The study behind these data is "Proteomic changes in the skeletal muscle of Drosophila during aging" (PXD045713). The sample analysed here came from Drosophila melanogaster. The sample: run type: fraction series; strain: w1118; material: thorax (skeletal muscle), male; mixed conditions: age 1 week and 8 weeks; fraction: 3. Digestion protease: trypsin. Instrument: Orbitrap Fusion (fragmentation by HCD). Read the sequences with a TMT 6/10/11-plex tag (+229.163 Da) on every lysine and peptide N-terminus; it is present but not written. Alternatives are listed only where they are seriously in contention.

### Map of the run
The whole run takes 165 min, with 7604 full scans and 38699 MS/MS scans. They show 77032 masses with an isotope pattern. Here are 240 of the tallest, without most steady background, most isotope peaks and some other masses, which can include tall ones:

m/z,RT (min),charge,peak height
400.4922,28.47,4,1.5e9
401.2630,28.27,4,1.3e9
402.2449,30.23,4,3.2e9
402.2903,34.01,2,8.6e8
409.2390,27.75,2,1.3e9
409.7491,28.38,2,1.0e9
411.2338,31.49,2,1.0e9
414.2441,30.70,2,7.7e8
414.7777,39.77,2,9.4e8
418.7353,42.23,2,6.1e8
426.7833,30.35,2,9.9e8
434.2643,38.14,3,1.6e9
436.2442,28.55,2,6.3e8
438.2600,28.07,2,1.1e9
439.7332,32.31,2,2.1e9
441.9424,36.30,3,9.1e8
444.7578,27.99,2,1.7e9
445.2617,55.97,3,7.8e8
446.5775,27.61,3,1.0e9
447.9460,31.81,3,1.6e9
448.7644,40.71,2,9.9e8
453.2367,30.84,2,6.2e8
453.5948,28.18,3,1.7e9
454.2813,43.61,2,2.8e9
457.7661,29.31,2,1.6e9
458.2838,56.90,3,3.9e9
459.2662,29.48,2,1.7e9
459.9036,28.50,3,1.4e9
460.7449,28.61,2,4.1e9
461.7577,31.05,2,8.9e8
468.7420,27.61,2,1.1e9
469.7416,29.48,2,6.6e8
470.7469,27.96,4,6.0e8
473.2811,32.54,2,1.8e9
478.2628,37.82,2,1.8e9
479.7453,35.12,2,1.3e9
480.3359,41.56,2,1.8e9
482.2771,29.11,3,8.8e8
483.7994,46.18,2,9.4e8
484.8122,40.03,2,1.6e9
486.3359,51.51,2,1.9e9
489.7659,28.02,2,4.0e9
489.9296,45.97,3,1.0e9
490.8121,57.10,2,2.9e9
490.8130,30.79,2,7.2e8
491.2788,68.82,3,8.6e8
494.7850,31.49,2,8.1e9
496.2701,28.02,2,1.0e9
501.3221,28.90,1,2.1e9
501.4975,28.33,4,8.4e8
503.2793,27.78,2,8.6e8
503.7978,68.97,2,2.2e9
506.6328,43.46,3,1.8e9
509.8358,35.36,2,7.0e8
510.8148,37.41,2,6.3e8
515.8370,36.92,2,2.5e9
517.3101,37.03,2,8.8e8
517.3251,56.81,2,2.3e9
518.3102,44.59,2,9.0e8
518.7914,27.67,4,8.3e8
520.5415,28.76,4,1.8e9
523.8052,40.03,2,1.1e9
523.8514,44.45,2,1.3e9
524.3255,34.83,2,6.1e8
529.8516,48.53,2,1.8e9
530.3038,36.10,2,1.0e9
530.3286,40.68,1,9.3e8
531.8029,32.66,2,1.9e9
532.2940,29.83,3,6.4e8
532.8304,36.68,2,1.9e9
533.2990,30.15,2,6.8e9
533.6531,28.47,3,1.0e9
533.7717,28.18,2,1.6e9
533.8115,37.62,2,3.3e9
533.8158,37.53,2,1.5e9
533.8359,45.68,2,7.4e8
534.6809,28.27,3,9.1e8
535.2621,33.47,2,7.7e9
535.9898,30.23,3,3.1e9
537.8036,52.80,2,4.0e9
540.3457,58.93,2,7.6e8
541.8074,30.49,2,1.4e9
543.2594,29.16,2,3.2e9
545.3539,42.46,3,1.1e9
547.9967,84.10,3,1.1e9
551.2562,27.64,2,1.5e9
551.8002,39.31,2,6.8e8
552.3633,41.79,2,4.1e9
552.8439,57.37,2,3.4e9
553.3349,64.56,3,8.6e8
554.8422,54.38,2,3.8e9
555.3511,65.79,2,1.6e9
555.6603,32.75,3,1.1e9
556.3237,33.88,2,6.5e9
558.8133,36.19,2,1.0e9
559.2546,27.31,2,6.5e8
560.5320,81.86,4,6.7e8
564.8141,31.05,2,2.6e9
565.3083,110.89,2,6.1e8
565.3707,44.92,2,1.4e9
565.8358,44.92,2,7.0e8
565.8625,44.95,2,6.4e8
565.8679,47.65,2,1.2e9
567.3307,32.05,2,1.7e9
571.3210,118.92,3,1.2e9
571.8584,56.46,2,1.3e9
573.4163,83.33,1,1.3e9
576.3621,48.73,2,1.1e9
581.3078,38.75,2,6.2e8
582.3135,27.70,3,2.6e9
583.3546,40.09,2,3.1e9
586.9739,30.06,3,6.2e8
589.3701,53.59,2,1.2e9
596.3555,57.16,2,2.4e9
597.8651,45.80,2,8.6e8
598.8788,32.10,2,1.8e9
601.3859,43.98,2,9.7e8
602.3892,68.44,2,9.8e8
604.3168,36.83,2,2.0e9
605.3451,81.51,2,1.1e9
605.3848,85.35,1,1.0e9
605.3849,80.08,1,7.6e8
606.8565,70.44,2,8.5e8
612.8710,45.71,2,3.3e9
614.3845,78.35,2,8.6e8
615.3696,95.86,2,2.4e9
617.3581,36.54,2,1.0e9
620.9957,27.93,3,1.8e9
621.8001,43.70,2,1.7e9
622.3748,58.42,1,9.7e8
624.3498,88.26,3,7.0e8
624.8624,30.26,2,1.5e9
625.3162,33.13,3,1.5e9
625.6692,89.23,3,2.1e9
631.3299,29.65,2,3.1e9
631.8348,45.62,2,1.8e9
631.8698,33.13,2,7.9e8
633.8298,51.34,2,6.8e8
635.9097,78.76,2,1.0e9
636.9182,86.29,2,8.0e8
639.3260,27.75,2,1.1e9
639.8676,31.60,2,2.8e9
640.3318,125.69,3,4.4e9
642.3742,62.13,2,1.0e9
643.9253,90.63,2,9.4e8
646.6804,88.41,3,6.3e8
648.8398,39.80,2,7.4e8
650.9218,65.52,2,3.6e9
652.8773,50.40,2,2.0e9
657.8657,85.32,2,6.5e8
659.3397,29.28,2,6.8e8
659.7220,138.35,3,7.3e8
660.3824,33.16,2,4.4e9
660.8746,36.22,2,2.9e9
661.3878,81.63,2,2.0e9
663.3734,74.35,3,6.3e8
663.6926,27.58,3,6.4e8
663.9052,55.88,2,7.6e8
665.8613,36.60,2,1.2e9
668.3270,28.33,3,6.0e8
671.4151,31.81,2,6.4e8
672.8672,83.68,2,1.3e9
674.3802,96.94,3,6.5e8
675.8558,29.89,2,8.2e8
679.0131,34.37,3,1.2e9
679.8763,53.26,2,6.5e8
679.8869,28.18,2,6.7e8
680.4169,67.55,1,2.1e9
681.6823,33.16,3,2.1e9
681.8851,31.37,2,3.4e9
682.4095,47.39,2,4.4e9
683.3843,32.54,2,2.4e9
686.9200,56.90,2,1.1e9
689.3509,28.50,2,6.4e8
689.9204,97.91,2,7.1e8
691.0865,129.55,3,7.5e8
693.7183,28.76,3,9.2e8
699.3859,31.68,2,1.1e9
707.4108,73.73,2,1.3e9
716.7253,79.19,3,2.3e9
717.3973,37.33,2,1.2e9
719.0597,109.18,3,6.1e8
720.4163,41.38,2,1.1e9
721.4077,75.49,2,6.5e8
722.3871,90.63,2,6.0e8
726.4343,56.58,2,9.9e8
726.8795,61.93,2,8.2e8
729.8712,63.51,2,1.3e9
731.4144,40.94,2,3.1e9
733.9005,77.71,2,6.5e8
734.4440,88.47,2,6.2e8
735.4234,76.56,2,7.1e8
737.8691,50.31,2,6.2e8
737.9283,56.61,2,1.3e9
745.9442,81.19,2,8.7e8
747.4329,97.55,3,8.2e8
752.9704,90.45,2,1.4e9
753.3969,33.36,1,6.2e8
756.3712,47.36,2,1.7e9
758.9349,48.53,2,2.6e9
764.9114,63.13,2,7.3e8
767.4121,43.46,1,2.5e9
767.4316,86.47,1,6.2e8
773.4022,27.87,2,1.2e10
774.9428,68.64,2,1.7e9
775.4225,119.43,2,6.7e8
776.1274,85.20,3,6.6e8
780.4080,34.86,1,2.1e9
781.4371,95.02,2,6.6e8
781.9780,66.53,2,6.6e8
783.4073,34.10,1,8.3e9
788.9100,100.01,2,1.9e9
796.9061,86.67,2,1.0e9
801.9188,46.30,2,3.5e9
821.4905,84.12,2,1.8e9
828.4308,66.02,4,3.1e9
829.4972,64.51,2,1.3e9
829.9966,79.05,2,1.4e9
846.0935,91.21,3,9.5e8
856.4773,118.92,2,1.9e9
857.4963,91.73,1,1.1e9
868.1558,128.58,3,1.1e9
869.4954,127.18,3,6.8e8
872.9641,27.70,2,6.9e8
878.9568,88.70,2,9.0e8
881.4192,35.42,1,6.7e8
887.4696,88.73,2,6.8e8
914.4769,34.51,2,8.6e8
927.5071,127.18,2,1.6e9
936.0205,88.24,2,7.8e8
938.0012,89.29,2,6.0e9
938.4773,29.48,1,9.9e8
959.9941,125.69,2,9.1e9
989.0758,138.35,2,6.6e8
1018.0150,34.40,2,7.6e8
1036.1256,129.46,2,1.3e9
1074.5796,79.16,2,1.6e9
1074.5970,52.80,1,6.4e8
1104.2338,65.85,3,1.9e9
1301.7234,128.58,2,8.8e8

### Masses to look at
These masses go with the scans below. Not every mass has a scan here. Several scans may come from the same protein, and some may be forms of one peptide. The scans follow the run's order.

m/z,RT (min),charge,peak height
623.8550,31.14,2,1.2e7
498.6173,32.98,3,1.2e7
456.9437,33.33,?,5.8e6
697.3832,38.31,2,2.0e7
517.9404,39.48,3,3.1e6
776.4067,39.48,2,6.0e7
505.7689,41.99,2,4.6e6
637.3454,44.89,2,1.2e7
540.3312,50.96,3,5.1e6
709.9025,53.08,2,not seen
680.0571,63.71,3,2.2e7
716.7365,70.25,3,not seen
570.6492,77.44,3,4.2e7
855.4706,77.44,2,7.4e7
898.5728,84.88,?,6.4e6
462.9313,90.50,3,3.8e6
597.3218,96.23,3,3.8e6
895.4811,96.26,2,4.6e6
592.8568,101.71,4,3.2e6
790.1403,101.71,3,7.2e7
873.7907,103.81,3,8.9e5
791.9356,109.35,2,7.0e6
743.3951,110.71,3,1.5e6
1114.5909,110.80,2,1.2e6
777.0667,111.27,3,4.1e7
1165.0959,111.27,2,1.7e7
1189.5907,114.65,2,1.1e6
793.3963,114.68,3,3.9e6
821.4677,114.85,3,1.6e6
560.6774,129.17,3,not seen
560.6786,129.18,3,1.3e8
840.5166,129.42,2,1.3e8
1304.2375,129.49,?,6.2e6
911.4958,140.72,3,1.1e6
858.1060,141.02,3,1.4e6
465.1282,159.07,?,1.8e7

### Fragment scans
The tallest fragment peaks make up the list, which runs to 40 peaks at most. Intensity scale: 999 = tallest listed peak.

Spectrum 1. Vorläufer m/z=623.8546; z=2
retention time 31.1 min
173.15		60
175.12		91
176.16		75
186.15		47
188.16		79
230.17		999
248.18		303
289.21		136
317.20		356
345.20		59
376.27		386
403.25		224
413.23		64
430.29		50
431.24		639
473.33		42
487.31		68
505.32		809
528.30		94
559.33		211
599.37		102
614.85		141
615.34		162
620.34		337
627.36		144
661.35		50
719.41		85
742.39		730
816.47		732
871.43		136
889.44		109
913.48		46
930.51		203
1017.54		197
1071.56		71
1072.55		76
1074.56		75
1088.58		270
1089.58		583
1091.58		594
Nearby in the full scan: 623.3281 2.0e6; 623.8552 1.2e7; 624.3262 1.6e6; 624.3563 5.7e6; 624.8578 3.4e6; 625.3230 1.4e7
Potential peptides:
- SNPVDEK: 99%
Source protein: BcDNA.LD23634 (BcDNA.LD23634, Q9V3Y5)
Marked peaks:
* 230.17 = tag ion
* 289.21 = a1
* 317.20 = b1
* 376.27 = y1
* 403.25 = a2
* 413.23 = b2-18
* 431.24 = b2
* 487.31 = y2-18
* 505.32 = y2
* 528.30 = b3
* 599.37 = a4
* 614.85 = precursor-18(2+)
* 615.34 = precursor-17(2+)
* 620.34 = y3
* 627.36 = b4
* 719.41 = y4
* 742.39 = b5
* 816.47 = y5
* 871.43 = b6
* 913.48 = y6-17
* 930.51 = y6

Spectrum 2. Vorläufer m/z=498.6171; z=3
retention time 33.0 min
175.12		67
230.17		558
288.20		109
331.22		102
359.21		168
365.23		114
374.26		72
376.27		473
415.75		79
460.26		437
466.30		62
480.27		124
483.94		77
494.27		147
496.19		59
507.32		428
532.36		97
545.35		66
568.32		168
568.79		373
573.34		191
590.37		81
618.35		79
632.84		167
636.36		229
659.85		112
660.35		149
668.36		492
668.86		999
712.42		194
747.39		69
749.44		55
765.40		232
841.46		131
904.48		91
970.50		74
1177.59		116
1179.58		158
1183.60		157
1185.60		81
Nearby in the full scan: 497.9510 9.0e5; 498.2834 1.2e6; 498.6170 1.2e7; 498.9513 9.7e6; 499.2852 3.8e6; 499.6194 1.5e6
Potential peptides:
- ETIREEMK: 99%
Source protein: Nedd8-activating enzyme E1 regulatory subunit (APP-BP1, Q9VTE9)
Marked peaks:
* 230.17 = tag ion
* 331.22 = a1
* 359.21 = b1
* 365.23 = b4(2+)
* 376.27 = y1
* 460.26 = b2
* 494.27 = b6(2+)
* 507.32 = y2
* 545.35 = a3
* 568.32 = y7(2+)
* 573.34 = b3
* 618.35 = y3-18
* 636.36 = y3
* 712.42 = b4-17
* 747.39 = y4-18
* 765.40 = y4
* 841.46 = b5-17
* 904.48 = y5-17
* 970.50 = b6-17

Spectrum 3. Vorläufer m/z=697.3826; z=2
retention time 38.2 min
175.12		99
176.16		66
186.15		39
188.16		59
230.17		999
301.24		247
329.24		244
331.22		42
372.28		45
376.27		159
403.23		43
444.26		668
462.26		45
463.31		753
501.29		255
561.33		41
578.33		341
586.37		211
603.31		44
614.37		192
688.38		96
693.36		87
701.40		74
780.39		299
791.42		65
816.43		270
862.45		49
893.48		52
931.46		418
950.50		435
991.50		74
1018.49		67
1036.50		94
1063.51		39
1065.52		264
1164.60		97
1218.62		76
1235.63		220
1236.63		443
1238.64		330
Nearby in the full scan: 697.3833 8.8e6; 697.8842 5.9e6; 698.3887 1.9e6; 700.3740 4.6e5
Potential peptides:
- VDGISDDSK: 99%
Source protein: GH16429p (RagC-D, Q7K519)
Marked peaks:
* 230.17 = tag ion
* 301.24 = a1
* 329.24 = b1
* 376.27 = y1
* 444.26 = b2
* 463.31 = y2
* 501.29 = b3
* 578.33 = y3
* 586.37 = a4
* 614.37 = b4
* 688.38 = precursor-18(2+)
* 693.36 = y4
* 701.40 = b5
* 780.39 = y5
* 816.43 = b6
* 893.48 = y6
* 931.46 = b7
* 950.50 = y7
* 1018.49 = b8
* 1065.52 = y8

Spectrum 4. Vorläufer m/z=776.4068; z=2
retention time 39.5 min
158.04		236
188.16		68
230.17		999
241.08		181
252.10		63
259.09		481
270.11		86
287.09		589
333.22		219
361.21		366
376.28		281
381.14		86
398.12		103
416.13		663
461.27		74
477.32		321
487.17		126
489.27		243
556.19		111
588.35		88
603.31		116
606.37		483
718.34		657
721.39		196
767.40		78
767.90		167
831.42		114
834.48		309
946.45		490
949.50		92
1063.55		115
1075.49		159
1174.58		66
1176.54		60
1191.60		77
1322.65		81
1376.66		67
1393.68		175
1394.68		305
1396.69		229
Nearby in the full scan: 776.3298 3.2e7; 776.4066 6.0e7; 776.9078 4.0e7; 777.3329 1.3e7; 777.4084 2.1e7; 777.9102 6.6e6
Potential peptides:
- MQNDLDETK: 99%
Source protein: LD34211p (Ykt6, Q9W3M8)
Marked peaks:
* 230.17 = tag ion
* 333.22 = a1
* 361.21 = b1
* 376.28 = y1
* 461.27 = a2
* 477.32 = y2
* 489.27 = b2
* 588.35 = y3-18
* 603.31 = b3
* 606.37 = y3
* 718.34 = b4
* 721.39 = y4
* 767.40 = precursor-18(2+)
* 767.90 = precursor-17(2+)
* 831.42 = b5
* 834.48 = y5
* 946.45 = b6
* 949.50 = y6
* 1063.55 = y7
* 1075.49 = b7
* 1174.58 = y8-17
* 1176.54 = b8
* 1191.60 = y8

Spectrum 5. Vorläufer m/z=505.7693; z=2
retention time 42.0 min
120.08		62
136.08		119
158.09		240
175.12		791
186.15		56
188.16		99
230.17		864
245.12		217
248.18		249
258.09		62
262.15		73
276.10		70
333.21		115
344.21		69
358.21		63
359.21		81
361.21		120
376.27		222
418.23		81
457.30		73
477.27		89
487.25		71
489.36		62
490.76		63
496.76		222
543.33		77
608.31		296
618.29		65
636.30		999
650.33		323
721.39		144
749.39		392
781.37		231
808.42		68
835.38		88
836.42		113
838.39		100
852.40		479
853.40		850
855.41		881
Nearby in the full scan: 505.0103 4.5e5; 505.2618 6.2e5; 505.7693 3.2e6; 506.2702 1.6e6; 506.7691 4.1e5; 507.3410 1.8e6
Potential peptides:
- MGSMLSR: 75%
Source protein: Tyrosine--tRNA ligase, mitochondrial (TyrRS-m, Q9W107), if the peptide is right
Marked peaks:
* 158.09 = y1-17
* 175.12 = y1
* 230.17 = tag ion
* 245.12 = y2-17
* 258.09 = GSM-18 internal
* 262.15 = y2
* 276.10 = GSM internal
* 333.21 = a1
* 358.21 = y3-17
* 361.21 = b1
* 418.23 = b2
* 477.27 = a3
* 487.25 = b3-18
* 496.76 = precursor-18(2+)
* 608.31 = a4
* 618.29 = b4-18
* 636.30 = b4
* 650.33 = y6
* 721.39 = a5
* 749.39 = b5
* 808.42 = a6
* 836.42 = b6

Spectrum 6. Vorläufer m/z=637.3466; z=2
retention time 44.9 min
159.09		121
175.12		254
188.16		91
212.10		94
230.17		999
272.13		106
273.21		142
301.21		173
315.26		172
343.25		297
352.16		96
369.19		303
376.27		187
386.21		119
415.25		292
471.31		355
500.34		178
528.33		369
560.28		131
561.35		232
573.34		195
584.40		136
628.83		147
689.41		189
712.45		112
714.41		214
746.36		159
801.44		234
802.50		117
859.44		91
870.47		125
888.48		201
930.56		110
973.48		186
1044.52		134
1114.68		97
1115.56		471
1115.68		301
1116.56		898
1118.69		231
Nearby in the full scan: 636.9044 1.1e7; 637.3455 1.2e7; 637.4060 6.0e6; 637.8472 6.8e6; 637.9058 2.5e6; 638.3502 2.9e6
Potential peptides:
- ANLWSSPNR: 99%
Source protein: Attacin-A (AttA, P45884) (or a close relative)
Marked peaks:
* 159.09 = imm W
* 175.12 = y1
* 230.17 = tag ion
* 272.13 = y2-17
* 273.21 = a1
* 301.21 = b1
* 369.19 = y3-17
* 386.21 = y3
* 415.25 = b2
* 500.34 = a3
* 528.33 = b3
* 560.28 = y5
* 628.83 = precursor-17(2+)
* 714.41 = b4
* 746.36 = y6
* 801.44 = b5
* 859.44 = y7
* 870.47 = b6-18
* 888.48 = b6
* 973.48 = y8

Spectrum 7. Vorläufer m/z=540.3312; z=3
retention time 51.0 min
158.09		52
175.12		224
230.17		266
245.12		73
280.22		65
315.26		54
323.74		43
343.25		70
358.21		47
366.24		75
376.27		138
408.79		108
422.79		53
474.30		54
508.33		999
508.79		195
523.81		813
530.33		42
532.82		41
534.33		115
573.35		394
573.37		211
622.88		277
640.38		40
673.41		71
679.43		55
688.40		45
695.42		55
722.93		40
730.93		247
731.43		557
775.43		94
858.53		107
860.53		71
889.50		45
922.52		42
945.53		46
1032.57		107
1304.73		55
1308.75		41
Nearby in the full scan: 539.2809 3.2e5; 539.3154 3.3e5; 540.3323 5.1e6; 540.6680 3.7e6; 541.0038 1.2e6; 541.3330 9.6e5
Potential peptides:
- KSGLSDVVLSR: 99%
Source protein: Epidermal growth factor receptor pathway substrate clone 15, isoform A (Eps-15, Q9W111)
Marked peaks:
* 158.09 = y1-17
* 175.12 = y1
* 230.17 = tag ion
* 245.12 = y2-17
* 358.21 = y3-17
* 366.24 = b3(2+)
* 422.79 = b4(2+)
* 474.30 = y4
* 523.81 = b6(2+)
* 534.33 = precursor-18(3+)
* 573.35 = b7(2+)
* 573.37 = y5
* 622.88 = b8(2+)
* 679.43 = b9(2+)
* 688.40 = y6
* 775.43 = y7
* 945.53 = y9
* 1032.57 = y10

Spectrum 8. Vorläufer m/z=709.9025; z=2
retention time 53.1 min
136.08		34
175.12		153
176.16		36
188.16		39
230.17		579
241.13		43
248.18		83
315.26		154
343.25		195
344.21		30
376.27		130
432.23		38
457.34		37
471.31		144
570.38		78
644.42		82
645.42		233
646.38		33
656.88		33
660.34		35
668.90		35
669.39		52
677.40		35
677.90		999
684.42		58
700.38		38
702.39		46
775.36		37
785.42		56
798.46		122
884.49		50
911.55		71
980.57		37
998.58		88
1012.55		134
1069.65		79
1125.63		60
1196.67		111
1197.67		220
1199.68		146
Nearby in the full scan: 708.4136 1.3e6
Potential peptides:
- IQVNNLSVM(ox)R: 95%
Source protein: Serine protease HTRA2, mitochondrial (HtrA2, Q9VFJ3)
Marked peaks:
* 175.12 = y1
* 230.17 = tag ion
* 315.26 = a1
* 343.25 = b1
* 471.31 = b2
* 570.38 = b3
* 677.90 = precursor-64(2+)
* 684.42 = b4
* 785.42 = y7-64
* 798.46 = b5
* 884.49 = y8-64
* 911.55 = b6
* 980.57 = b7-18
* 998.58 = b7
* 1012.55 = y9-64

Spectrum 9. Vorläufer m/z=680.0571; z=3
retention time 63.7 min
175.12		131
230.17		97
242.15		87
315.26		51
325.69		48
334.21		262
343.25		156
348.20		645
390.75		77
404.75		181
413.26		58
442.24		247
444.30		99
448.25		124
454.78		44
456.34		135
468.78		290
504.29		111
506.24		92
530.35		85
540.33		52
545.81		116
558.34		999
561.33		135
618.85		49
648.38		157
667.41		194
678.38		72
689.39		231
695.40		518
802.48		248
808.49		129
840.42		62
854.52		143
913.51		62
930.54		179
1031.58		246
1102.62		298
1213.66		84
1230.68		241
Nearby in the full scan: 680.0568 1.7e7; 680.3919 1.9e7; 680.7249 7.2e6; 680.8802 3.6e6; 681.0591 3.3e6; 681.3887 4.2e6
Potential peptides:
- LTNHLQATQLQISSVR: 99%
Source protein: Epidermal growth factor receptor pathway substrate clone 15, isoform A (Eps-15, Q9W111)
Marked peaks:
* 175.12 = y1
* 230.17 = tag ion
* 242.15 = LQ internal
* 315.26 = a1
* 343.25 = b1
* 348.20 = b4(2+)
* 404.75 = b5(2+)
* 444.30 = b2
* 448.25 = y4
* 468.78 = b6(2+)
* 504.29 = b7(2+)
* 530.35 = a3
* 540.33 = b3-18
* 545.81 = b8-18(2+)
* 558.34 = b3
* 561.33 = y5
* 618.85 = b9(2+)
* 667.41 = a4
* 678.38 = b4-17
* 689.39 = y6
* 695.40 = b4
* 802.48 = y7
* 808.49 = b5
* 913.51 = y8-17
* 930.54 = y8
* 1031.58 = y9
* 1102.62 = y10
* 1213.66 = y11-17
* 1230.68 = y11

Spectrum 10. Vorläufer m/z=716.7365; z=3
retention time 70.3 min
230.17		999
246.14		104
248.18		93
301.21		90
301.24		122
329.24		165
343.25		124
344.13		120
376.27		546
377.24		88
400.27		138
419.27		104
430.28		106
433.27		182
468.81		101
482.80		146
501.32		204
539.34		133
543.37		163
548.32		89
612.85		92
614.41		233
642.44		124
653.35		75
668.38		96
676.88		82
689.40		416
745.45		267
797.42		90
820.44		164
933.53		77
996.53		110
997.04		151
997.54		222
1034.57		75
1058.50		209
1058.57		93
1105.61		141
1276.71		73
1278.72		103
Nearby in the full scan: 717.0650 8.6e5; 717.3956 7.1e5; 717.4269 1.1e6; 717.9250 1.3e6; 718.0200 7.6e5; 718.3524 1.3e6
Potential peptides:
- FFETYSPAENKK: 30%
Source protein: Uncharacterized protein, isoform A (anon-EST:fe2A9, Q59DP4), if the peptide is right
Marked peaks:
* 230.17 = tag ion
* 376.27 = y1
* 377.24 = b1
* 653.35 = b3
* 689.40 = y8-17(2+)

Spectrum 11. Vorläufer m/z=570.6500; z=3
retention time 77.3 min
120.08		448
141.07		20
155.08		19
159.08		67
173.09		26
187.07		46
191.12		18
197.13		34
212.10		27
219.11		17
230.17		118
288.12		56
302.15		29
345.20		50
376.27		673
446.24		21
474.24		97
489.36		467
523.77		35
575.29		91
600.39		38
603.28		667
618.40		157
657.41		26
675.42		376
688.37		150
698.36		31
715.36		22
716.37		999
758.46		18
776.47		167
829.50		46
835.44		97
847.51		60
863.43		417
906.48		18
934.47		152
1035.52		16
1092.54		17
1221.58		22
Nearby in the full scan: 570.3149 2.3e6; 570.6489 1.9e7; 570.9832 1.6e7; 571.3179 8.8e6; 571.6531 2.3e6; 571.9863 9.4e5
Potential peptides:
- DEELFATGEIK: 99%
Source protein: Aldehyde oxidase 1 (AOX1, Q9VF53)
Marked peaks:
* 120.08 = imm F
* 141.07 = TG-18 internal
* 155.08 = AT-18 internal
* 159.08 = TG internal
* 173.09 = AT internal
* 187.07 = GE internal
* 191.12 = FA-28 internal
* 219.11 = FA internal
* 230.17 = tag ion
* 288.12 = TGE internal
* 345.20 = b1
* 376.27 = y1
* 446.24 = a2
* 474.24 = b2
* 489.36 = y2
* 575.29 = a3
* 600.39 = y3-18
* 603.28 = b3
* 618.40 = y3
* 657.41 = y4-18
* 675.42 = y4
* 688.37 = a4
* 698.36 = b4-18
* 716.37 = b4
* 758.46 = y5-18
* 776.47 = y5
* 829.50 = y6-18
* 835.44 = a5
* 847.51 = y6
* 863.43 = b5
* 906.48 = a6
* 934.47 = b6
* 1035.52 = b7
* 1092.54 = b8
* 1221.58 = b9

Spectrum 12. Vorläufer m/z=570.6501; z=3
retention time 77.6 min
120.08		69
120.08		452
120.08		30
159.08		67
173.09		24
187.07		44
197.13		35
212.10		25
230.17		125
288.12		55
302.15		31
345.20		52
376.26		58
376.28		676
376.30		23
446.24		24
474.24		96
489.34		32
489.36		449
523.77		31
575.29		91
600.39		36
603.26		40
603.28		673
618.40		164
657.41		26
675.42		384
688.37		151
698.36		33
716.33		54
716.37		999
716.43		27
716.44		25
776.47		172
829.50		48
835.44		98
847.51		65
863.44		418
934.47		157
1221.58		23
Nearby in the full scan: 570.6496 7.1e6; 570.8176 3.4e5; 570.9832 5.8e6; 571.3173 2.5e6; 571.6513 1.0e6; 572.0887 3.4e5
Same precursor as scan 11 and at about the same time. Shared peaks include scan 11's b6, b9, y1, y2, y3, y4, y5 and y6.
Potential peptides:
- DEELFATGEIK: 99%
Source protein: Aldehyde oxidase 1 (AOX1, Q9VF53)
Marked peaks:
* 120.08 = imm F
* 159.08 = TG internal
* 173.09 = AT internal
* 187.07 = GE internal
* 230.17 = tag ion
* 288.12 = TGE internal
* 345.20 = b1
* 376.28 = y1
* 446.24 = a2
* 474.24 = b2
* 489.36 = y2
* 575.29 = a3
* 600.39 = y3-18
* 603.28 = b3
* 618.40 = y3
* 657.41 = y4-18
* 675.42 = y4
* 688.37 = a4
* 698.36 = b4-18
* 716.37 = b4
* 776.47 = y5
* 829.50 = y6-18
* 835.44 = a5
* 847.51 = y6
* 863.44 = b5
* 934.47 = b6
* 1221.58 = b9

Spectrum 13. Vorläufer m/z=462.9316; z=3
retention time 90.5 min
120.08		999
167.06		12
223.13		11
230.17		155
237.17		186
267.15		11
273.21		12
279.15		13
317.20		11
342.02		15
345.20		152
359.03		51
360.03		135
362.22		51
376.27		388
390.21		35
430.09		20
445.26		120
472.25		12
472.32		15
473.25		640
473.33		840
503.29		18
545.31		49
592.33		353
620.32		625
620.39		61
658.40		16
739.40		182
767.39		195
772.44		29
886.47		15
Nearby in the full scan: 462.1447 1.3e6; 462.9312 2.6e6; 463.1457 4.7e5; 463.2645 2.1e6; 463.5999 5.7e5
Potential peptides:
- DQFFFPK: 90%
Source protein: Aldehyde oxidase 1 (AOX1, Q9VF53)
Marked peaks:
* 120.08 = imm F
* 230.17 = tag ion
* 237.17 = y2(2+)
* 317.20 = a1
* 345.20 = b1
* 376.27 = y1
* 445.26 = a2
* 473.25 = b2
* 473.33 = y2
* 592.33 = a3
* 620.32 = b3
* 620.39 = y3
* 739.40 = a4
* 767.39 = b4

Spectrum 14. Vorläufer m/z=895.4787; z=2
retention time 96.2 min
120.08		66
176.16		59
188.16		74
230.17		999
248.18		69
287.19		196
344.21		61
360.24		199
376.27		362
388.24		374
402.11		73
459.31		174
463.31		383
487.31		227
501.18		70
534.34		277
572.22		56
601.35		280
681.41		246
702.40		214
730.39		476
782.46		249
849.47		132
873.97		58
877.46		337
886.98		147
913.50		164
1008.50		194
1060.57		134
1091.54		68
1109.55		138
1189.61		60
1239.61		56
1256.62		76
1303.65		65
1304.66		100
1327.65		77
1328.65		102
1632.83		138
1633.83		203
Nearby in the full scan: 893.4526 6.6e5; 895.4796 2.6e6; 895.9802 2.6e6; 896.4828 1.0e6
Potential peptides:
- GTVNEFMTFASK: 99%
Source protein: LD34211p (Ykt6, Q9W3M8)
Marked peaks:
* 120.08 = imm F
* 230.17 = tag ion
* 287.19 = b1
* 360.24 = a2
* 376.27 = y1
* 388.24 = b2
* 459.31 = a3
* 463.31 = y2
* 487.31 = b3
* 534.34 = y3
* 601.35 = b4
* 681.41 = y4
* 702.40 = a5
* 730.39 = b5
* 782.46 = y5
* 849.47 = a6
* 877.46 = b6
* 913.50 = y6
* 1008.50 = b7
* 1060.57 = y7
* 1091.54 = b8-18
* 1109.55 = b8
* 1189.61 = y8
* 1256.62 = b9
* 1303.65 = y9
* 1304.66 = y9+i
* 1327.65 = b10
* 1328.65 = b10+i

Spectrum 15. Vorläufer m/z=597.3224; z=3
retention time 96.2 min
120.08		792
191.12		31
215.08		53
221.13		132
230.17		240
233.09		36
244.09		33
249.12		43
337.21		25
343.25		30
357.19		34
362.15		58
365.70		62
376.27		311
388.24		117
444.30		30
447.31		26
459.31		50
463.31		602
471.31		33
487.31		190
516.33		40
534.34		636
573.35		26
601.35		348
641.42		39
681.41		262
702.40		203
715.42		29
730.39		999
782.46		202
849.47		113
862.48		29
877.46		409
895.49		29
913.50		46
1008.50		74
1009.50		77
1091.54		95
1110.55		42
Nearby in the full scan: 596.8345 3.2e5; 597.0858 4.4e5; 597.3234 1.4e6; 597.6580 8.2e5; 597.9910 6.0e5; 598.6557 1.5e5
The same neutral mass as scan 14, at another charge and at about the same time. The peaks in common include that scan's b6, b7, y1, y2, y3, y4, y5 and y6.
Potential peptides:
- GTVNEFMTFASK: 99%
Source protein: LD34211p (Ykt6, Q9W3M8)
Marked peaks:
* 120.08 = imm F
* 215.08 = MT-18 internal
* 221.13 = TF-28 internal
* 230.17 = tag ion
* 233.09 = MT internal
* 244.09 = NE internal
* 249.12 = TF internal
* 376.27 = y1
* 388.24 = b2
* 459.31 = a3
* 463.31 = y2
* 487.31 = b3
* 516.33 = y3-18
* 534.34 = y3
* 573.35 = a4
* 601.35 = b4
* 681.41 = y4
* 702.40 = a5
* 730.39 = b5
* 782.46 = y5
* 849.47 = a6
* 877.46 = b6
* 895.49 = y6-18
* 913.50 = y6
* 1008.50 = b7
* 1009.50 = b7+i
* 1091.54 = b8-18

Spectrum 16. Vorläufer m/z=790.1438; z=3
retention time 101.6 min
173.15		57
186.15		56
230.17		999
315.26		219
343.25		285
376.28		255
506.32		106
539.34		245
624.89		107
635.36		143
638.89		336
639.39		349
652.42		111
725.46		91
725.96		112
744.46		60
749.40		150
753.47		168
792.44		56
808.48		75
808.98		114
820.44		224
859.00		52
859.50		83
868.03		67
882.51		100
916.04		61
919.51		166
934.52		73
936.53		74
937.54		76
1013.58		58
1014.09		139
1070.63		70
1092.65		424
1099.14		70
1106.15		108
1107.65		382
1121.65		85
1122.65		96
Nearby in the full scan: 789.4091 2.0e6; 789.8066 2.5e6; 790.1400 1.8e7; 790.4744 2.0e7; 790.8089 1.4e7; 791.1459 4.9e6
Potential peptides:
- IYENAVKPLETLYK: 99%
Source protein: RE20510p (tmn, Q8I0D4)
Marked peaks:
* 230.17 = tag ion
* 315.26 = a1
* 343.25 = b1
* 376.28 = y1
* 506.32 = b2
* 539.34 = y2
* 635.36 = b3
* 638.89 = b7(2+)
* 639.39 = b7(2+)+i
* 652.42 = y3
* 725.46 = y8(2+)
* 725.96 = y8(2+)+i
* 749.40 = b4
* 753.47 = y4
* 792.44 = a5
* 808.48 = b10(2+)
* 808.98 = b10(2+)+i
* 820.44 = b5
* 859.00 = b11(2+)
* 859.50 = b11(2+)+i
* 882.51 = y5
* 919.51 = b6
* 1013.58 = y13(2+)
* 1014.09 = y13(2+)+i
* 1092.65 = y7

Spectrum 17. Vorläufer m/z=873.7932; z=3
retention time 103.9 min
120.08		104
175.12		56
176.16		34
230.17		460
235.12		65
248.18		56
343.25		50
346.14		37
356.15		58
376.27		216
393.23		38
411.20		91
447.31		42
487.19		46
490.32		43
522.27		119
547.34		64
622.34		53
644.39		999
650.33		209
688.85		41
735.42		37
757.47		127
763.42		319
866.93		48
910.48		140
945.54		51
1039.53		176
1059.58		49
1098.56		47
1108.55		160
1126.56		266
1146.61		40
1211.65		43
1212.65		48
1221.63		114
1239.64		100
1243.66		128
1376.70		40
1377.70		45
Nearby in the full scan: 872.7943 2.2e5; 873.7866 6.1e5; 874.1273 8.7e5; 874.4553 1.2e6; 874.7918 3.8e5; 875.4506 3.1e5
Potential peptides:
- YEQLFESLHPSNGMLPGNK: 99%
Source protein: Epidermal growth factor receptor pathway substrate clone 15, isoform A (Eps-15, Q9W111)
Marked peaks:
* 120.08 = imm F
* 230.17 = tag ion
* 235.12 = HP internal
* 356.15 = PSNG internal
* 376.27 = y1
* 393.23 = b1
* 487.19 = PSNGM internal
* 490.32 = y2
* 522.27 = b2
* 547.34 = y3
* 622.34 = y10(2+)
* 644.39 = y4
* 650.33 = b3
* 688.85 = b9(2+)
* 735.42 = a4
* 757.47 = y5
* 763.42 = b4
* 910.48 = b5
* 945.54 = y7
* 1039.53 = b6
* 1059.58 = y8
* 1098.56 = a7
* 1108.55 = b7-18
* 1126.56 = b7
* 1146.61 = y9
* 1211.65 = a8
* 1212.65 = a8+i
* 1221.63 = b8-18
* 1239.64 = b8
* 1243.66 = y10
* 1376.70 = b9
* 1377.70 = b9+i

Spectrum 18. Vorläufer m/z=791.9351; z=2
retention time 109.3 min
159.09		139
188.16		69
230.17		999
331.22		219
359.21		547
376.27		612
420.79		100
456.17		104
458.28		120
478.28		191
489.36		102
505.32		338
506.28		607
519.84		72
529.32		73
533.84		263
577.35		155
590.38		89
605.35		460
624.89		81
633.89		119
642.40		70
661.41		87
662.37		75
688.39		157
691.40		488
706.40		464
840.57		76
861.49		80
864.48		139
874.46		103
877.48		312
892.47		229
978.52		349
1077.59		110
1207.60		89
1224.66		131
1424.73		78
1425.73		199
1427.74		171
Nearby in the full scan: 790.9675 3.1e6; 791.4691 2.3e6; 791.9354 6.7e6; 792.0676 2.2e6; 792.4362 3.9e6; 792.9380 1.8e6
Potential peptides:
- EFVTWWEK: 99%
Source protein: NADH dehydrogenase [ubiquinone] 1 beta subcomplex subunit 9 (ND-B22, Q9VJZ4)
Marked peaks:
* 159.09 = imm W
* 230.17 = tag ion
* 331.22 = a1
* 359.21 = b1
* 376.27 = y1
* 478.28 = a2
* 505.32 = y2
* 506.28 = b2
* 577.35 = a3
* 605.35 = b3
* 688.39 = b4-18
* 691.40 = y3
* 706.40 = b4
* 864.48 = a5
* 874.46 = b5-18
* 877.48 = y4
* 892.47 = b5
* 978.52 = y5
* 1077.59 = y6
* 1207.60 = b7
* 1224.66 = y7

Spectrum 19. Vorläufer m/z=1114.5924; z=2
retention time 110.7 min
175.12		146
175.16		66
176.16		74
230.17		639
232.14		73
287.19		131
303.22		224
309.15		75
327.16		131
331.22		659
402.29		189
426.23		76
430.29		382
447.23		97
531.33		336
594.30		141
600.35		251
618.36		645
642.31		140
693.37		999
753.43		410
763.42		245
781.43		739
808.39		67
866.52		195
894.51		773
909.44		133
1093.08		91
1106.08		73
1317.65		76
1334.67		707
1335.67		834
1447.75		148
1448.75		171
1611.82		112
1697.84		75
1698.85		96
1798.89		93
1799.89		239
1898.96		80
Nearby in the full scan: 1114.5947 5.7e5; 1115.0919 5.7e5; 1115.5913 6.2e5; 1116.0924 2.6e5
Potential peptides:
- TVTSYLPTQVTDVFSQGR: 99%
Source protein: Autophagy-related 18a, isoform E (Atg18a, M9PER1)
Marked peaks:
* 175.12 = y1
* 230.17 = tag ion
* 232.14 = y2
* 303.22 = a1
* 309.15 = PTQ-18 internal
* 327.16 = PTQ internal
* 331.22 = b1
* 402.29 = a2
* 426.23 = PTQV internal
* 430.29 = b2
* 447.23 = y4
* 531.33 = b3
* 594.30 = y5
* 600.35 = b4-18
* 618.36 = b4
* 642.31 = PTQVTD internal
* 693.37 = y6
* 753.43 = a5
* 763.42 = b5-18
* 781.43 = b5
* 808.39 = y7
* 866.52 = a6
* 894.51 = b6
* 909.44 = y8
* 1106.08 = precursor-17(2+)
* 1334.67 = y12
* 1335.67 = y12+i
* 1447.75 = y13
* 1448.75 = y13+i
* 1697.84 = y15
* 1698.85 = y15+i
* 1798.89 = y16

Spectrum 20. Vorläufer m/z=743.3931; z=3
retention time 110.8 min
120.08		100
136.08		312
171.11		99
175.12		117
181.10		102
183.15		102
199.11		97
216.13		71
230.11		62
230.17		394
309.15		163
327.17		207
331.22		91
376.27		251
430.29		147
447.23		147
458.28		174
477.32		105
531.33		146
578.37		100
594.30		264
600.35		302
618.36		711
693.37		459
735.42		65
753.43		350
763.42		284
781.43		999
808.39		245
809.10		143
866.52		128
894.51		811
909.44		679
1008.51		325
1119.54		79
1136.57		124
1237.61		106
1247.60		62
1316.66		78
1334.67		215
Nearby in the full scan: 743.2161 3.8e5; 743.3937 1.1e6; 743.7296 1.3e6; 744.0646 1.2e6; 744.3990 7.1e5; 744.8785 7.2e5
Same neutral mass as scan 19, in a different charge state and at about the same time. Recurring here: scan 19's b6, y1, y4, y5, y6, y7, y8 and y12.
Potential peptides:
- TVTSYLPTQVTDVFSQGR: 99%
Source protein: Autophagy-related 18a, isoform E (Atg18a, M9PER1)
Marked peaks:
* 120.08 = imm F
* 136.08 = imm Y
* 171.11 = PT-28 internal
* 175.12 = y1
* 181.10 = PT-18 internal
* 199.11 = PT internal
* 230.11 = TQ internal
* 230.17 = tag ion
* 309.15 = PTQ-18 internal
* 327.17 = PTQ internal
* 331.22 = b1
* 430.29 = b2
* 447.23 = y4
* 531.33 = b3
* 594.30 = y5
* 600.35 = b4-18
* 618.36 = b4
* 693.37 = y6
* 753.43 = a5
* 763.42 = b5-18
* 781.43 = b5
* 808.39 = y7
* 866.52 = a6
* 894.51 = b6
* 909.44 = y8
* 1008.51 = y9
* 1119.54 = y10-17
* 1136.57 = y10
* 1237.61 = y11
* 1316.66 = y12-18
* 1334.67 = y12

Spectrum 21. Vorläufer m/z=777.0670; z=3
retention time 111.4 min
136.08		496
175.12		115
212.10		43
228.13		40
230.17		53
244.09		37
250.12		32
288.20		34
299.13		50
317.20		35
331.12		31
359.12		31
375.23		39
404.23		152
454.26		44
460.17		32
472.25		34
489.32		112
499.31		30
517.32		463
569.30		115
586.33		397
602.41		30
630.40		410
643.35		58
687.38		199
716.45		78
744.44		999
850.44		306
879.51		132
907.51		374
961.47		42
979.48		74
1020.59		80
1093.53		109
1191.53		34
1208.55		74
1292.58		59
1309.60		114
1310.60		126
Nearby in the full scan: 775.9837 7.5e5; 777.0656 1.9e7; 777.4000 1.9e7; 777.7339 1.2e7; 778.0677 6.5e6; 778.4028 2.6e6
Potential peptides:
- SSILNYLTDNEYTPNSLR: 99%
Source protein: RE20510p (tmn, Q8I0D4)
Marked peaks:
* 136.08 = imm Y
* 175.12 = y1
* 212.10 = PN internal
* 228.13 = LN internal
* 230.17 = tag ion
* 244.09 = NE internal
* 288.20 = y2
* 299.13 = PNS internal
* 317.20 = b1
* 331.12 = TDN internal
* 359.12 = DNE internal
* 375.23 = y3
* 404.23 = b2
* 460.17 = TDNE internal
* 472.25 = y4-17
* 489.32 = a3
* 499.31 = b3-18
* 517.32 = b3
* 569.30 = y5-17
* 586.33 = y5
* 602.41 = a4
* 630.40 = b4
* 687.38 = y6
* 716.45 = a5
* 744.44 = b5
* 850.44 = y7
* 879.51 = a6
* 907.51 = b6
* 961.47 = y8-18
* 979.48 = y8
* 1020.59 = b7
* 1093.53 = y9
* 1191.53 = y10-17
* 1208.55 = y10
* 1292.58 = y11-17
* 1309.60 = y11
* 1310.60 = y11+i

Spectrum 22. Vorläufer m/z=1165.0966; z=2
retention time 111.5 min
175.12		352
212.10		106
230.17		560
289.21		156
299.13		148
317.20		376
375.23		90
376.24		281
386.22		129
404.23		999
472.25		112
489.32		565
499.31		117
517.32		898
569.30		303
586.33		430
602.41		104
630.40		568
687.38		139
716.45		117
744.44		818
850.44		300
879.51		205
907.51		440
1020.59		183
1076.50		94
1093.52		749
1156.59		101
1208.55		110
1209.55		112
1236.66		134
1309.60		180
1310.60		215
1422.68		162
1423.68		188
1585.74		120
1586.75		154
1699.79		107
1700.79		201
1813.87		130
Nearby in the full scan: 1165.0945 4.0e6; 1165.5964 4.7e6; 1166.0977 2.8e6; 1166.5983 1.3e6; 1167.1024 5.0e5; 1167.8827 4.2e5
The same neutral mass as scan 21, in a different charge state and at about the same time. The peaks in common include that scan's y1, y3, y5, y6, y7, y9, y10 and y11.
Potential peptides:
- SSILNYLTDNEYTPNSLR: 99%
Source protein: RE20510p (tmn, Q8I0D4)
Marked peaks:
* 175.12 = y1
* 212.10 = PN internal
* 230.17 = tag ion
* 289.21 = a1
* 299.13 = PNS internal
* 317.20 = b1
* 375.23 = y3
* 376.24 = a2
* 386.22 = b2-18
* 404.23 = b2
* 472.25 = y4-17
* 489.32 = a3
* 499.31 = b3-18
* 517.32 = b3
* 569.30 = y5-17
* 586.33 = y5
* 602.41 = a4
* 630.40 = b4
* 687.38 = y6
* 716.45 = a5
* 744.44 = b5
* 850.44 = y7
* 879.51 = a6
* 907.51 = b6
* 1020.59 = b7
* 1076.50 = y9-17
* 1093.52 = y9
* 1156.59 = precursor-17(2+)
* 1208.55 = y10
* 1209.55 = y10+i
* 1236.66 = b9
* 1309.60 = y11
* 1310.60 = y11+i
* 1422.68 = y12
* 1423.68 = y12+i
* 1585.74 = y13
* 1586.75 = y13+i
* 1699.79 = y14
* 1700.79 = y14+i

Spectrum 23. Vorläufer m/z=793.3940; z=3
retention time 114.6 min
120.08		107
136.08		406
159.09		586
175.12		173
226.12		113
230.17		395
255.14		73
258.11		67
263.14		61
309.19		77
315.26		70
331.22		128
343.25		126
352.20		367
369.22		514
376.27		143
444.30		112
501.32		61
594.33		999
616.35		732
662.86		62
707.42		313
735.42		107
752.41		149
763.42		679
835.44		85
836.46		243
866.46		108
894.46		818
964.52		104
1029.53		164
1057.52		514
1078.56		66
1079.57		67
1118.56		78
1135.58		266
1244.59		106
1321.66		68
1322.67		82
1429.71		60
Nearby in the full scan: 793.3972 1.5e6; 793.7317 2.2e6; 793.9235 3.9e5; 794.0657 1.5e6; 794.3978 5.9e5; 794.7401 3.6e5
Potential peptides:
- TIGDFMYWGNQEIPQPPR: 99%
Source protein: LD23292p (Mcr, Q9VLT3)
Marked peaks:
* 120.08 = imm F
* 136.08 = imm Y
* 159.09 = imm W
* 175.12 = y1
* 226.12 = PQ internal
* 230.17 = tag ion
* 255.14 = y2-17
* 258.11 = QE internal
* 331.22 = b1
* 352.20 = y3-17
* 369.22 = y3
* 444.30 = b2
* 501.32 = b3
* 594.33 = y5
* 616.35 = b4
* 707.42 = y6
* 735.42 = a5
* 763.42 = b5
* 836.46 = y7
* 866.46 = a6
* 894.46 = b6
* 964.52 = y8
* 1029.53 = a7
* 1057.52 = b7
* 1078.56 = y9
* 1079.57 = y9+i
* 1118.56 = y10-17
* 1135.58 = y10
* 1321.66 = y11
* 1322.67 = y11+i

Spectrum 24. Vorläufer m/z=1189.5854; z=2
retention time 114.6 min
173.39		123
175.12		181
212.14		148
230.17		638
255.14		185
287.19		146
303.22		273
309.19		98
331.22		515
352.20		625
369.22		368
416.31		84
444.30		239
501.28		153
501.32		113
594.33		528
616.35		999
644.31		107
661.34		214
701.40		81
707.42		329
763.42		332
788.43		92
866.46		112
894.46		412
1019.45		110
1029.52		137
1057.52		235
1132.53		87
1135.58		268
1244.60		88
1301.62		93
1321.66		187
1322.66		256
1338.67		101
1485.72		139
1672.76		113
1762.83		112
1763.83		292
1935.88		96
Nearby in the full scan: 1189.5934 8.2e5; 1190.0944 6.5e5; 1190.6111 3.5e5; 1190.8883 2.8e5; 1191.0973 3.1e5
Same neutral mass as scan 23, in a different charge state and at about the same time. Recurring here: that scan's b6, b7, y1, y3, y5, y6, y10 and y11.
Potential peptides:
- TIGDFMYWGNQEIPQPPR: 90%
Source protein: LD23292p (Mcr, Q9VLT3)
Marked peaks:
* 175.12 = y1
* 230.17 = tag ion
* 255.14 = y2-17
* 303.22 = a1
* 331.22 = b1
* 352.20 = y3-17
* 369.22 = y3
* 416.31 = a2
* 444.30 = b2
* 501.32 = b3
* 594.33 = y5
* 616.35 = b4
* 661.34 = y11(2+)
* 707.42 = y6
* 763.42 = b5
* 866.46 = a6
* 894.46 = b6
* 1029.52 = a7
* 1057.52 = b7
* 1135.58 = y10
* 1321.66 = y11
* 1322.66 = y11+i
* 1762.83 = y14

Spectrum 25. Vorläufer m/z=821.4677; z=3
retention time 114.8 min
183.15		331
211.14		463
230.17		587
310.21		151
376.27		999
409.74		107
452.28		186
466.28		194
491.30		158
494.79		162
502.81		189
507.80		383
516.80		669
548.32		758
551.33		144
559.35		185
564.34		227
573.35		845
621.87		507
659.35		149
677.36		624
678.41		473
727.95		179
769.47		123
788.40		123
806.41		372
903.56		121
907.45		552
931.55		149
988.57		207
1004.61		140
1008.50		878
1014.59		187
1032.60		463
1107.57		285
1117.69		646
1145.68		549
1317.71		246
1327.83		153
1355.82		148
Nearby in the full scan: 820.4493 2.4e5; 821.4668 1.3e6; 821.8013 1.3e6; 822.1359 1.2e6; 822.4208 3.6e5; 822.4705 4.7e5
Potential peptides:
- REVFGLTLPLVTTEEGDK: 99%
Source protein: Tyrosine--tRNA ligase, mitochondrial (TyrRS-m, Q9W107)
Marked peaks:
* 183.15 = LP-28 internal
* 211.14 = LP internal
* 230.17 = tag ion
* 310.21 = PLV internal
* 376.27 = y1
* 409.74 = b5(2+)
* 466.28 = b6(2+)
* 491.30 = y2
* 507.80 = b7-18(2+)
* 516.80 = b7(2+)
* 548.32 = y3
* 564.34 = b8-18(2+)
* 573.35 = b8(2+)
* 621.87 = b9(2+)
* 659.35 = y10(2+)
* 677.36 = y4
* 678.41 = b10(2+)
* 727.95 = b11(2+)
* 769.47 = b12-18(2+)
* 788.40 = y5-18
* 806.41 = y5
* 903.56 = a6
* 907.45 = y6
* 931.55 = b6
* 1004.61 = a7
* 1008.50 = y7
* 1014.59 = b7-18
* 1032.60 = b7
* 1107.57 = y8
* 1117.69 = a8
* 1145.68 = b8
* 1317.71 = y10
* 1327.83 = a10
* 1355.82 = b10

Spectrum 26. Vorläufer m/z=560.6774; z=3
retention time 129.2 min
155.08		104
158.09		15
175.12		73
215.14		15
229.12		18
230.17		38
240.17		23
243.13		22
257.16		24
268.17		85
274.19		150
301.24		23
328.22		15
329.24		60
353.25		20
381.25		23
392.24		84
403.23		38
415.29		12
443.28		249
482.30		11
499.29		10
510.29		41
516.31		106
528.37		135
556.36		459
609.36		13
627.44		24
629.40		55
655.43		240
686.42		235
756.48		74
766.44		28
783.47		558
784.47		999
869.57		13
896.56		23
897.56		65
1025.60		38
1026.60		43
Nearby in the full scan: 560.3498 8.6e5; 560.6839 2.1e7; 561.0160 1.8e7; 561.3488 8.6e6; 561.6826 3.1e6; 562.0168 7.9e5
Potential peptides:
- VNIVEIPGILEVR: 99%
Source protein: RE20510p (tmn, Q8I0D4)
Marked peaks:
* 155.08 = PG internal
* 158.09 = y1-17
* 175.12 = y1
* 215.14 = EI-28 internal
* 229.12 = VE internal
* 230.17 = tag ion
* 243.13 = EI internal
* 257.16 = y2-17
* 268.17 = IPG internal
* 274.19 = y2
* 301.24 = a1
* 329.24 = b1
* 381.25 = IPGI internal
* 392.24 = y7(2+)
* 403.23 = y3
* 415.29 = a2
* 443.28 = b2
* 499.29 = y4-17
* 510.29 = PGILE internal
* 516.31 = y4
* 528.37 = a3
* 556.36 = b3
* 609.36 = PGILEV internal
* 627.44 = a4
* 629.40 = y5
* 655.43 = b4
* 686.42 = y6
* 756.48 = a5
* 766.44 = y7-17
* 783.47 = y7
* 784.47 = b5
* 869.57 = a6
* 896.56 = y8
* 897.56 = b6
* 1025.60 = y9
* 1026.60 = y9+i

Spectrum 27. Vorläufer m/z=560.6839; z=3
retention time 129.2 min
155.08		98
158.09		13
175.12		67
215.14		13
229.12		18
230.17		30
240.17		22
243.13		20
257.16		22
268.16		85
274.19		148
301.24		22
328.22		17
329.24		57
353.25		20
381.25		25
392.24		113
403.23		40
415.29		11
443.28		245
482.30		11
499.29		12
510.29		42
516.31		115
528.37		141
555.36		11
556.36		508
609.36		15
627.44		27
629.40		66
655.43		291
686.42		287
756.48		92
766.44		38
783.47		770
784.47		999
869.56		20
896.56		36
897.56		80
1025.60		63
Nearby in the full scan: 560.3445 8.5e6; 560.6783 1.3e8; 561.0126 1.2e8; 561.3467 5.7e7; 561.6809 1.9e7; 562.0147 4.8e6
Same precursor as scan 26 and at about the same time. The peaks in common include scan 26's y3, y4, y5, y6, y7, y7(2+), y8 and y9.
Potential peptides:
- VNIVEIPGILEVR: 90%
Source protein: RE20510p (tmn, Q8I0D4)
Marked peaks:
* 155.08 = PG internal
* 158.09 = y1-17
* 175.12 = y1
* 215.14 = EI-28 internal
* 229.12 = VE internal
* 230.17 = tag ion
* 243.13 = EI internal
* 257.16 = y2-17
* 268.16 = IPG internal
* 274.19 = y2
* 301.24 = a1
* 329.24 = b1
* 381.25 = IPGI internal
* 392.24 = y7(2+)
* 403.23 = y3
* 415.29 = a2
* 443.28 = b2
* 499.29 = y4-17
* 510.29 = PGILE internal
* 516.31 = y4
* 528.37 = a3
* 556.36 = b3
* 609.36 = PGILEV internal
* 627.44 = a4
* 629.40 = y5
* 655.43 = b4
* 686.42 = y6
* 756.48 = a5
* 766.44 = y7-17
* 783.47 = y7
* 784.47 = b5
* 869.56 = a6
* 896.56 = y8
* 897.56 = b6
* 1025.60 = y9

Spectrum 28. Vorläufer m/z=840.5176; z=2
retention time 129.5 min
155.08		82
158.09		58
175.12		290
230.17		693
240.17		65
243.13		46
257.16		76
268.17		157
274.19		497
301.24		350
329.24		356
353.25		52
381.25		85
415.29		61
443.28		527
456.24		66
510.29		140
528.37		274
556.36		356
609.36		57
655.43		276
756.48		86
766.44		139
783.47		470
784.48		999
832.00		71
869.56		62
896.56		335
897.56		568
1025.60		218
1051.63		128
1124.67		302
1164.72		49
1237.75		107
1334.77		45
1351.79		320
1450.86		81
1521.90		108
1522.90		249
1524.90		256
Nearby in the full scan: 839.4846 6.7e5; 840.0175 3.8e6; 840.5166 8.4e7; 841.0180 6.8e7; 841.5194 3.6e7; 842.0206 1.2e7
The same neutral mass as scan 27, at another charge and at about the same time. The peaks in common include that scan's b4, b5, b6, y1, y2, y7, y8 and y9.
Potential peptides:
- VNIVEIPGILEVR: 99%
Source protein: RE20510p (tmn, Q8I0D4)
Marked peaks:
* 155.08 = PG internal
* 158.09 = y1-17
* 175.12 = y1
* 230.17 = tag ion
* 243.13 = EI internal
* 257.16 = y2-17
* 268.17 = IPG internal
* 274.19 = y2
* 301.24 = a1
* 329.24 = b1
* 381.25 = IPGI internal
* 415.29 = a2
* 443.28 = b2
* 456.24 = NIVE internal
* 510.29 = PGILE internal
* 528.37 = a3
* 556.36 = b3
* 609.36 = PGILEV internal
* 655.43 = b4
* 756.48 = a5
* 766.44 = y7-17
* 783.47 = y7
* 784.48 = b5
* 832.00 = precursor-17(2+)
* 869.56 = a6
* 896.56 = y8
* 897.56 = b6
* 1025.60 = y9
* 1051.63 = b8
* 1124.67 = y10
* 1164.72 = b9
* 1237.75 = y11
* 1334.77 = y12-17
* 1351.79 = y12

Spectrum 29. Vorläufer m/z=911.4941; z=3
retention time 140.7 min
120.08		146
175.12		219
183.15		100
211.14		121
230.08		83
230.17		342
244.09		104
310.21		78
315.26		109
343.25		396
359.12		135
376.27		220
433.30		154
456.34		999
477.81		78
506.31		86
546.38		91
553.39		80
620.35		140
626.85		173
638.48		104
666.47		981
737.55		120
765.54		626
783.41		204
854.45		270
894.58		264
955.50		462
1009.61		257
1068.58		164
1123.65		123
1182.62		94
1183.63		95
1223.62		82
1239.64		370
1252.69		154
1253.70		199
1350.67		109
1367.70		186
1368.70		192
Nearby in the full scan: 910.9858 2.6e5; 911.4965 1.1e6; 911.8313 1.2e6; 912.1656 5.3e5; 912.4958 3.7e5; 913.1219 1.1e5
Potential peptides:
- LLPLVEDNELQGNLTAYNFALR: 99%
Source protein: Nedd8-activating enzyme E1 regulatory subunit (APP-BP1, Q9VTE9)
Marked peaks:
* 120.08 = imm F
* 175.12 = y1
* 183.15 = LP-28 internal
* 211.14 = LP internal
* 230.08 = DN internal
* 230.17 = tag ion
* 244.09 = NE internal
* 310.21 = PLV internal
* 315.26 = a1
* 343.25 = b1
* 359.12 = EDN internal
* 456.34 = b2
* 506.31 = y4
* 553.39 = b3
* 620.35 = y5
* 638.48 = a4
* 666.47 = b4
* 737.55 = a5
* 765.54 = b5
* 783.41 = y6
* 854.45 = y7
* 894.58 = b6
* 955.50 = y8
* 1009.61 = b7
* 1068.58 = y9
* 1123.65 = b8
* 1182.62 = y10
* 1183.63 = y10+i
* 1239.64 = y11
* 1252.69 = b9
* 1253.70 = b9+i
* 1350.67 = y12-17
* 1367.70 = y12
* 1368.70 = y12+i

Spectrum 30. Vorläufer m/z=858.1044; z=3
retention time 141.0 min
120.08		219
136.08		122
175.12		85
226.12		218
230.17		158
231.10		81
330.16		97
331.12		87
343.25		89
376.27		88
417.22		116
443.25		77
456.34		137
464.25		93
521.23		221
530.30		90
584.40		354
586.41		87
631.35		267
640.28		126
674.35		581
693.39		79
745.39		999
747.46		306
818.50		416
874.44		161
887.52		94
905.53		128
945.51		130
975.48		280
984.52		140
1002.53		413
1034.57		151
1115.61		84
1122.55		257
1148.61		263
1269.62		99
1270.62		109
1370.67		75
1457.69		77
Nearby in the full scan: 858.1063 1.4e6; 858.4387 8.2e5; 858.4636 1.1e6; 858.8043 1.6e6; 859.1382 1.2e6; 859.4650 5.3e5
Potential peptides:
- DTLDALSGLSTFFTENTLQNR: 99%
Source protein: Conserved oligomeric Golgi complex subunit 6 (Cog6, Q9V564)
Marked peaks:
* 120.08 = imm F
* 175.12 = y1
* 230.17 = tag ion
* 231.10 = TE internal
* 330.16 = TLD internal
* 417.22 = y3
* 530.30 = y4
* 631.35 = y5
* 674.35 = b4
* 745.39 = b5
* 874.44 = y7
* 945.51 = b7
* 975.48 = y8
* 984.52 = b8-18
* 1002.53 = b8
* 1115.61 = b9
* 1122.55 = y9
* 1269.62 = y10
* 1270.62 = y10+i
* 1370.67 = y11
* 1457.69 = y12

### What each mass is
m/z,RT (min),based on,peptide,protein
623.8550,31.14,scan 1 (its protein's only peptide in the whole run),SNPVDEK,BcDNA.LD23634 (Q9V3Y5) (rests on one peptide)
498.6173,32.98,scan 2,ETIREEMK,APP-BP1
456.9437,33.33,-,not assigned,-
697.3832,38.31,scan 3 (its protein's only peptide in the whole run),VDGISDDSK,RagC-D (rests on one peptide)
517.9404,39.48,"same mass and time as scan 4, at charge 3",MQNDLDETK,Ykt6
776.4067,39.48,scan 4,MQNDLDETK,Ykt6
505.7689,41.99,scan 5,MGSMLSR (uncertain),"TyrRS-m, if the peptide is right"
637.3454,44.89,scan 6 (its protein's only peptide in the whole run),ANLWSSPNR,AttA (or a close relative) (rests on one peptide)
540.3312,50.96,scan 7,KSGLSDVVLSR,Eps-15
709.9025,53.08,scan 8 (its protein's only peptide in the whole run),IQVNNLSVM(ox)R,HtrA2 (rests on one peptide)
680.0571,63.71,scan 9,LTNHLQATQLQISSVR,Eps-15
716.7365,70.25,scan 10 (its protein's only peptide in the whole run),FFETYSPAENKK (only a guess),"anon-EST:fe2A9, if the peptide is right (rests on one peptide)"
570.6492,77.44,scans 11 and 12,DEELFATGEIK,AOX1
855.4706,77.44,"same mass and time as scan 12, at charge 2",DEELFATGEIK,AOX1
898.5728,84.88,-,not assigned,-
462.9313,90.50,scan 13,DQFFFPK,AOX1
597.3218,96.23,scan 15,GTVNEFMTFASK,Ykt6
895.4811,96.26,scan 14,GTVNEFMTFASK,Ykt6
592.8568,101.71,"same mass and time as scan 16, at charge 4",IYENAVKPLETLYK,tmn
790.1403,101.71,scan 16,IYENAVKPLETLYK,tmn
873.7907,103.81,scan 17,YEQLFESLHPSNGMLPGNK,Eps-15
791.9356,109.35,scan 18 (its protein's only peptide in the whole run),EFVTWWEK,ND-B22 (rests on one peptide)
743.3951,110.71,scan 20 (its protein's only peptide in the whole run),TVTSYLPTQVTDVFSQGR,Atg18a (rests on one peptide)
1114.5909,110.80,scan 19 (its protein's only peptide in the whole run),TVTSYLPTQVTDVFSQGR,Atg18a (rests on one peptide)
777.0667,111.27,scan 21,SSILNYLTDNEYTPNSLR,tmn
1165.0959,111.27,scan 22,SSILNYLTDNEYTPNSLR,tmn
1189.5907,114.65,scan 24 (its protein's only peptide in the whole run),TIGDFMYWGNQEIPQPPR,Mcr (rests on one peptide)
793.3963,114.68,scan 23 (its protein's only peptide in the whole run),TIGDFMYWGNQEIPQPPR,Mcr (rests on one peptide)
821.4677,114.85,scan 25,REVFGLTLPLVTTEEGDK,TyrRS-m
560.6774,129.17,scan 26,VNIVEIPGILEVR,tmn
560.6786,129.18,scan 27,VNIVEIPGILEVR,tmn
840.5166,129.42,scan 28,VNIVEIPGILEVR,tmn
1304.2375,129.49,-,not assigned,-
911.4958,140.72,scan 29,LLPLVEDNELQGNLTAYNFALR,APP-BP1
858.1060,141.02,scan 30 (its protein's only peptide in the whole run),DTLDALSGLSTFFTENTLQNR,Cog6 (rests on one peptide)
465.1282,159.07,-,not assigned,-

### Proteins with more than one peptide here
- Scans 2 and 29: 2 peptides of Nedd8-activating enzyme E1 regulatory subunit (APP-BP1, Q9VTE9). These scans cover residues 245-252 and 401-422 of its 524 residues.
- Scans 4, 14 and 15: 2 peptides of LD34211p (Ykt6, Q9W3M8). These scans cover residues 35-46 and 143-151 of its 199 residues.
- Scans 7, 9 and 17: 3 peptides of Epidermal growth factor receptor pathway substrate clone 15, isoform A (Eps-15, Q9W111). These scans cover residues 42-52, 137-155 and 567-582 of its 1253 residues.
- Scans 11, 12 and 13: 2 peptides of Aldehyde oxidase 1 (AOX1, Q9VF53). These scans cover residues 620-637 of its 1273 residues.
- Scans 16, 21, 22, 26, 27 and 28: 3 peptides of RE20510p (tmn, Q8I0D4). These scans cover residues 542-555, 586-603 and 663-675 of its 952 residues.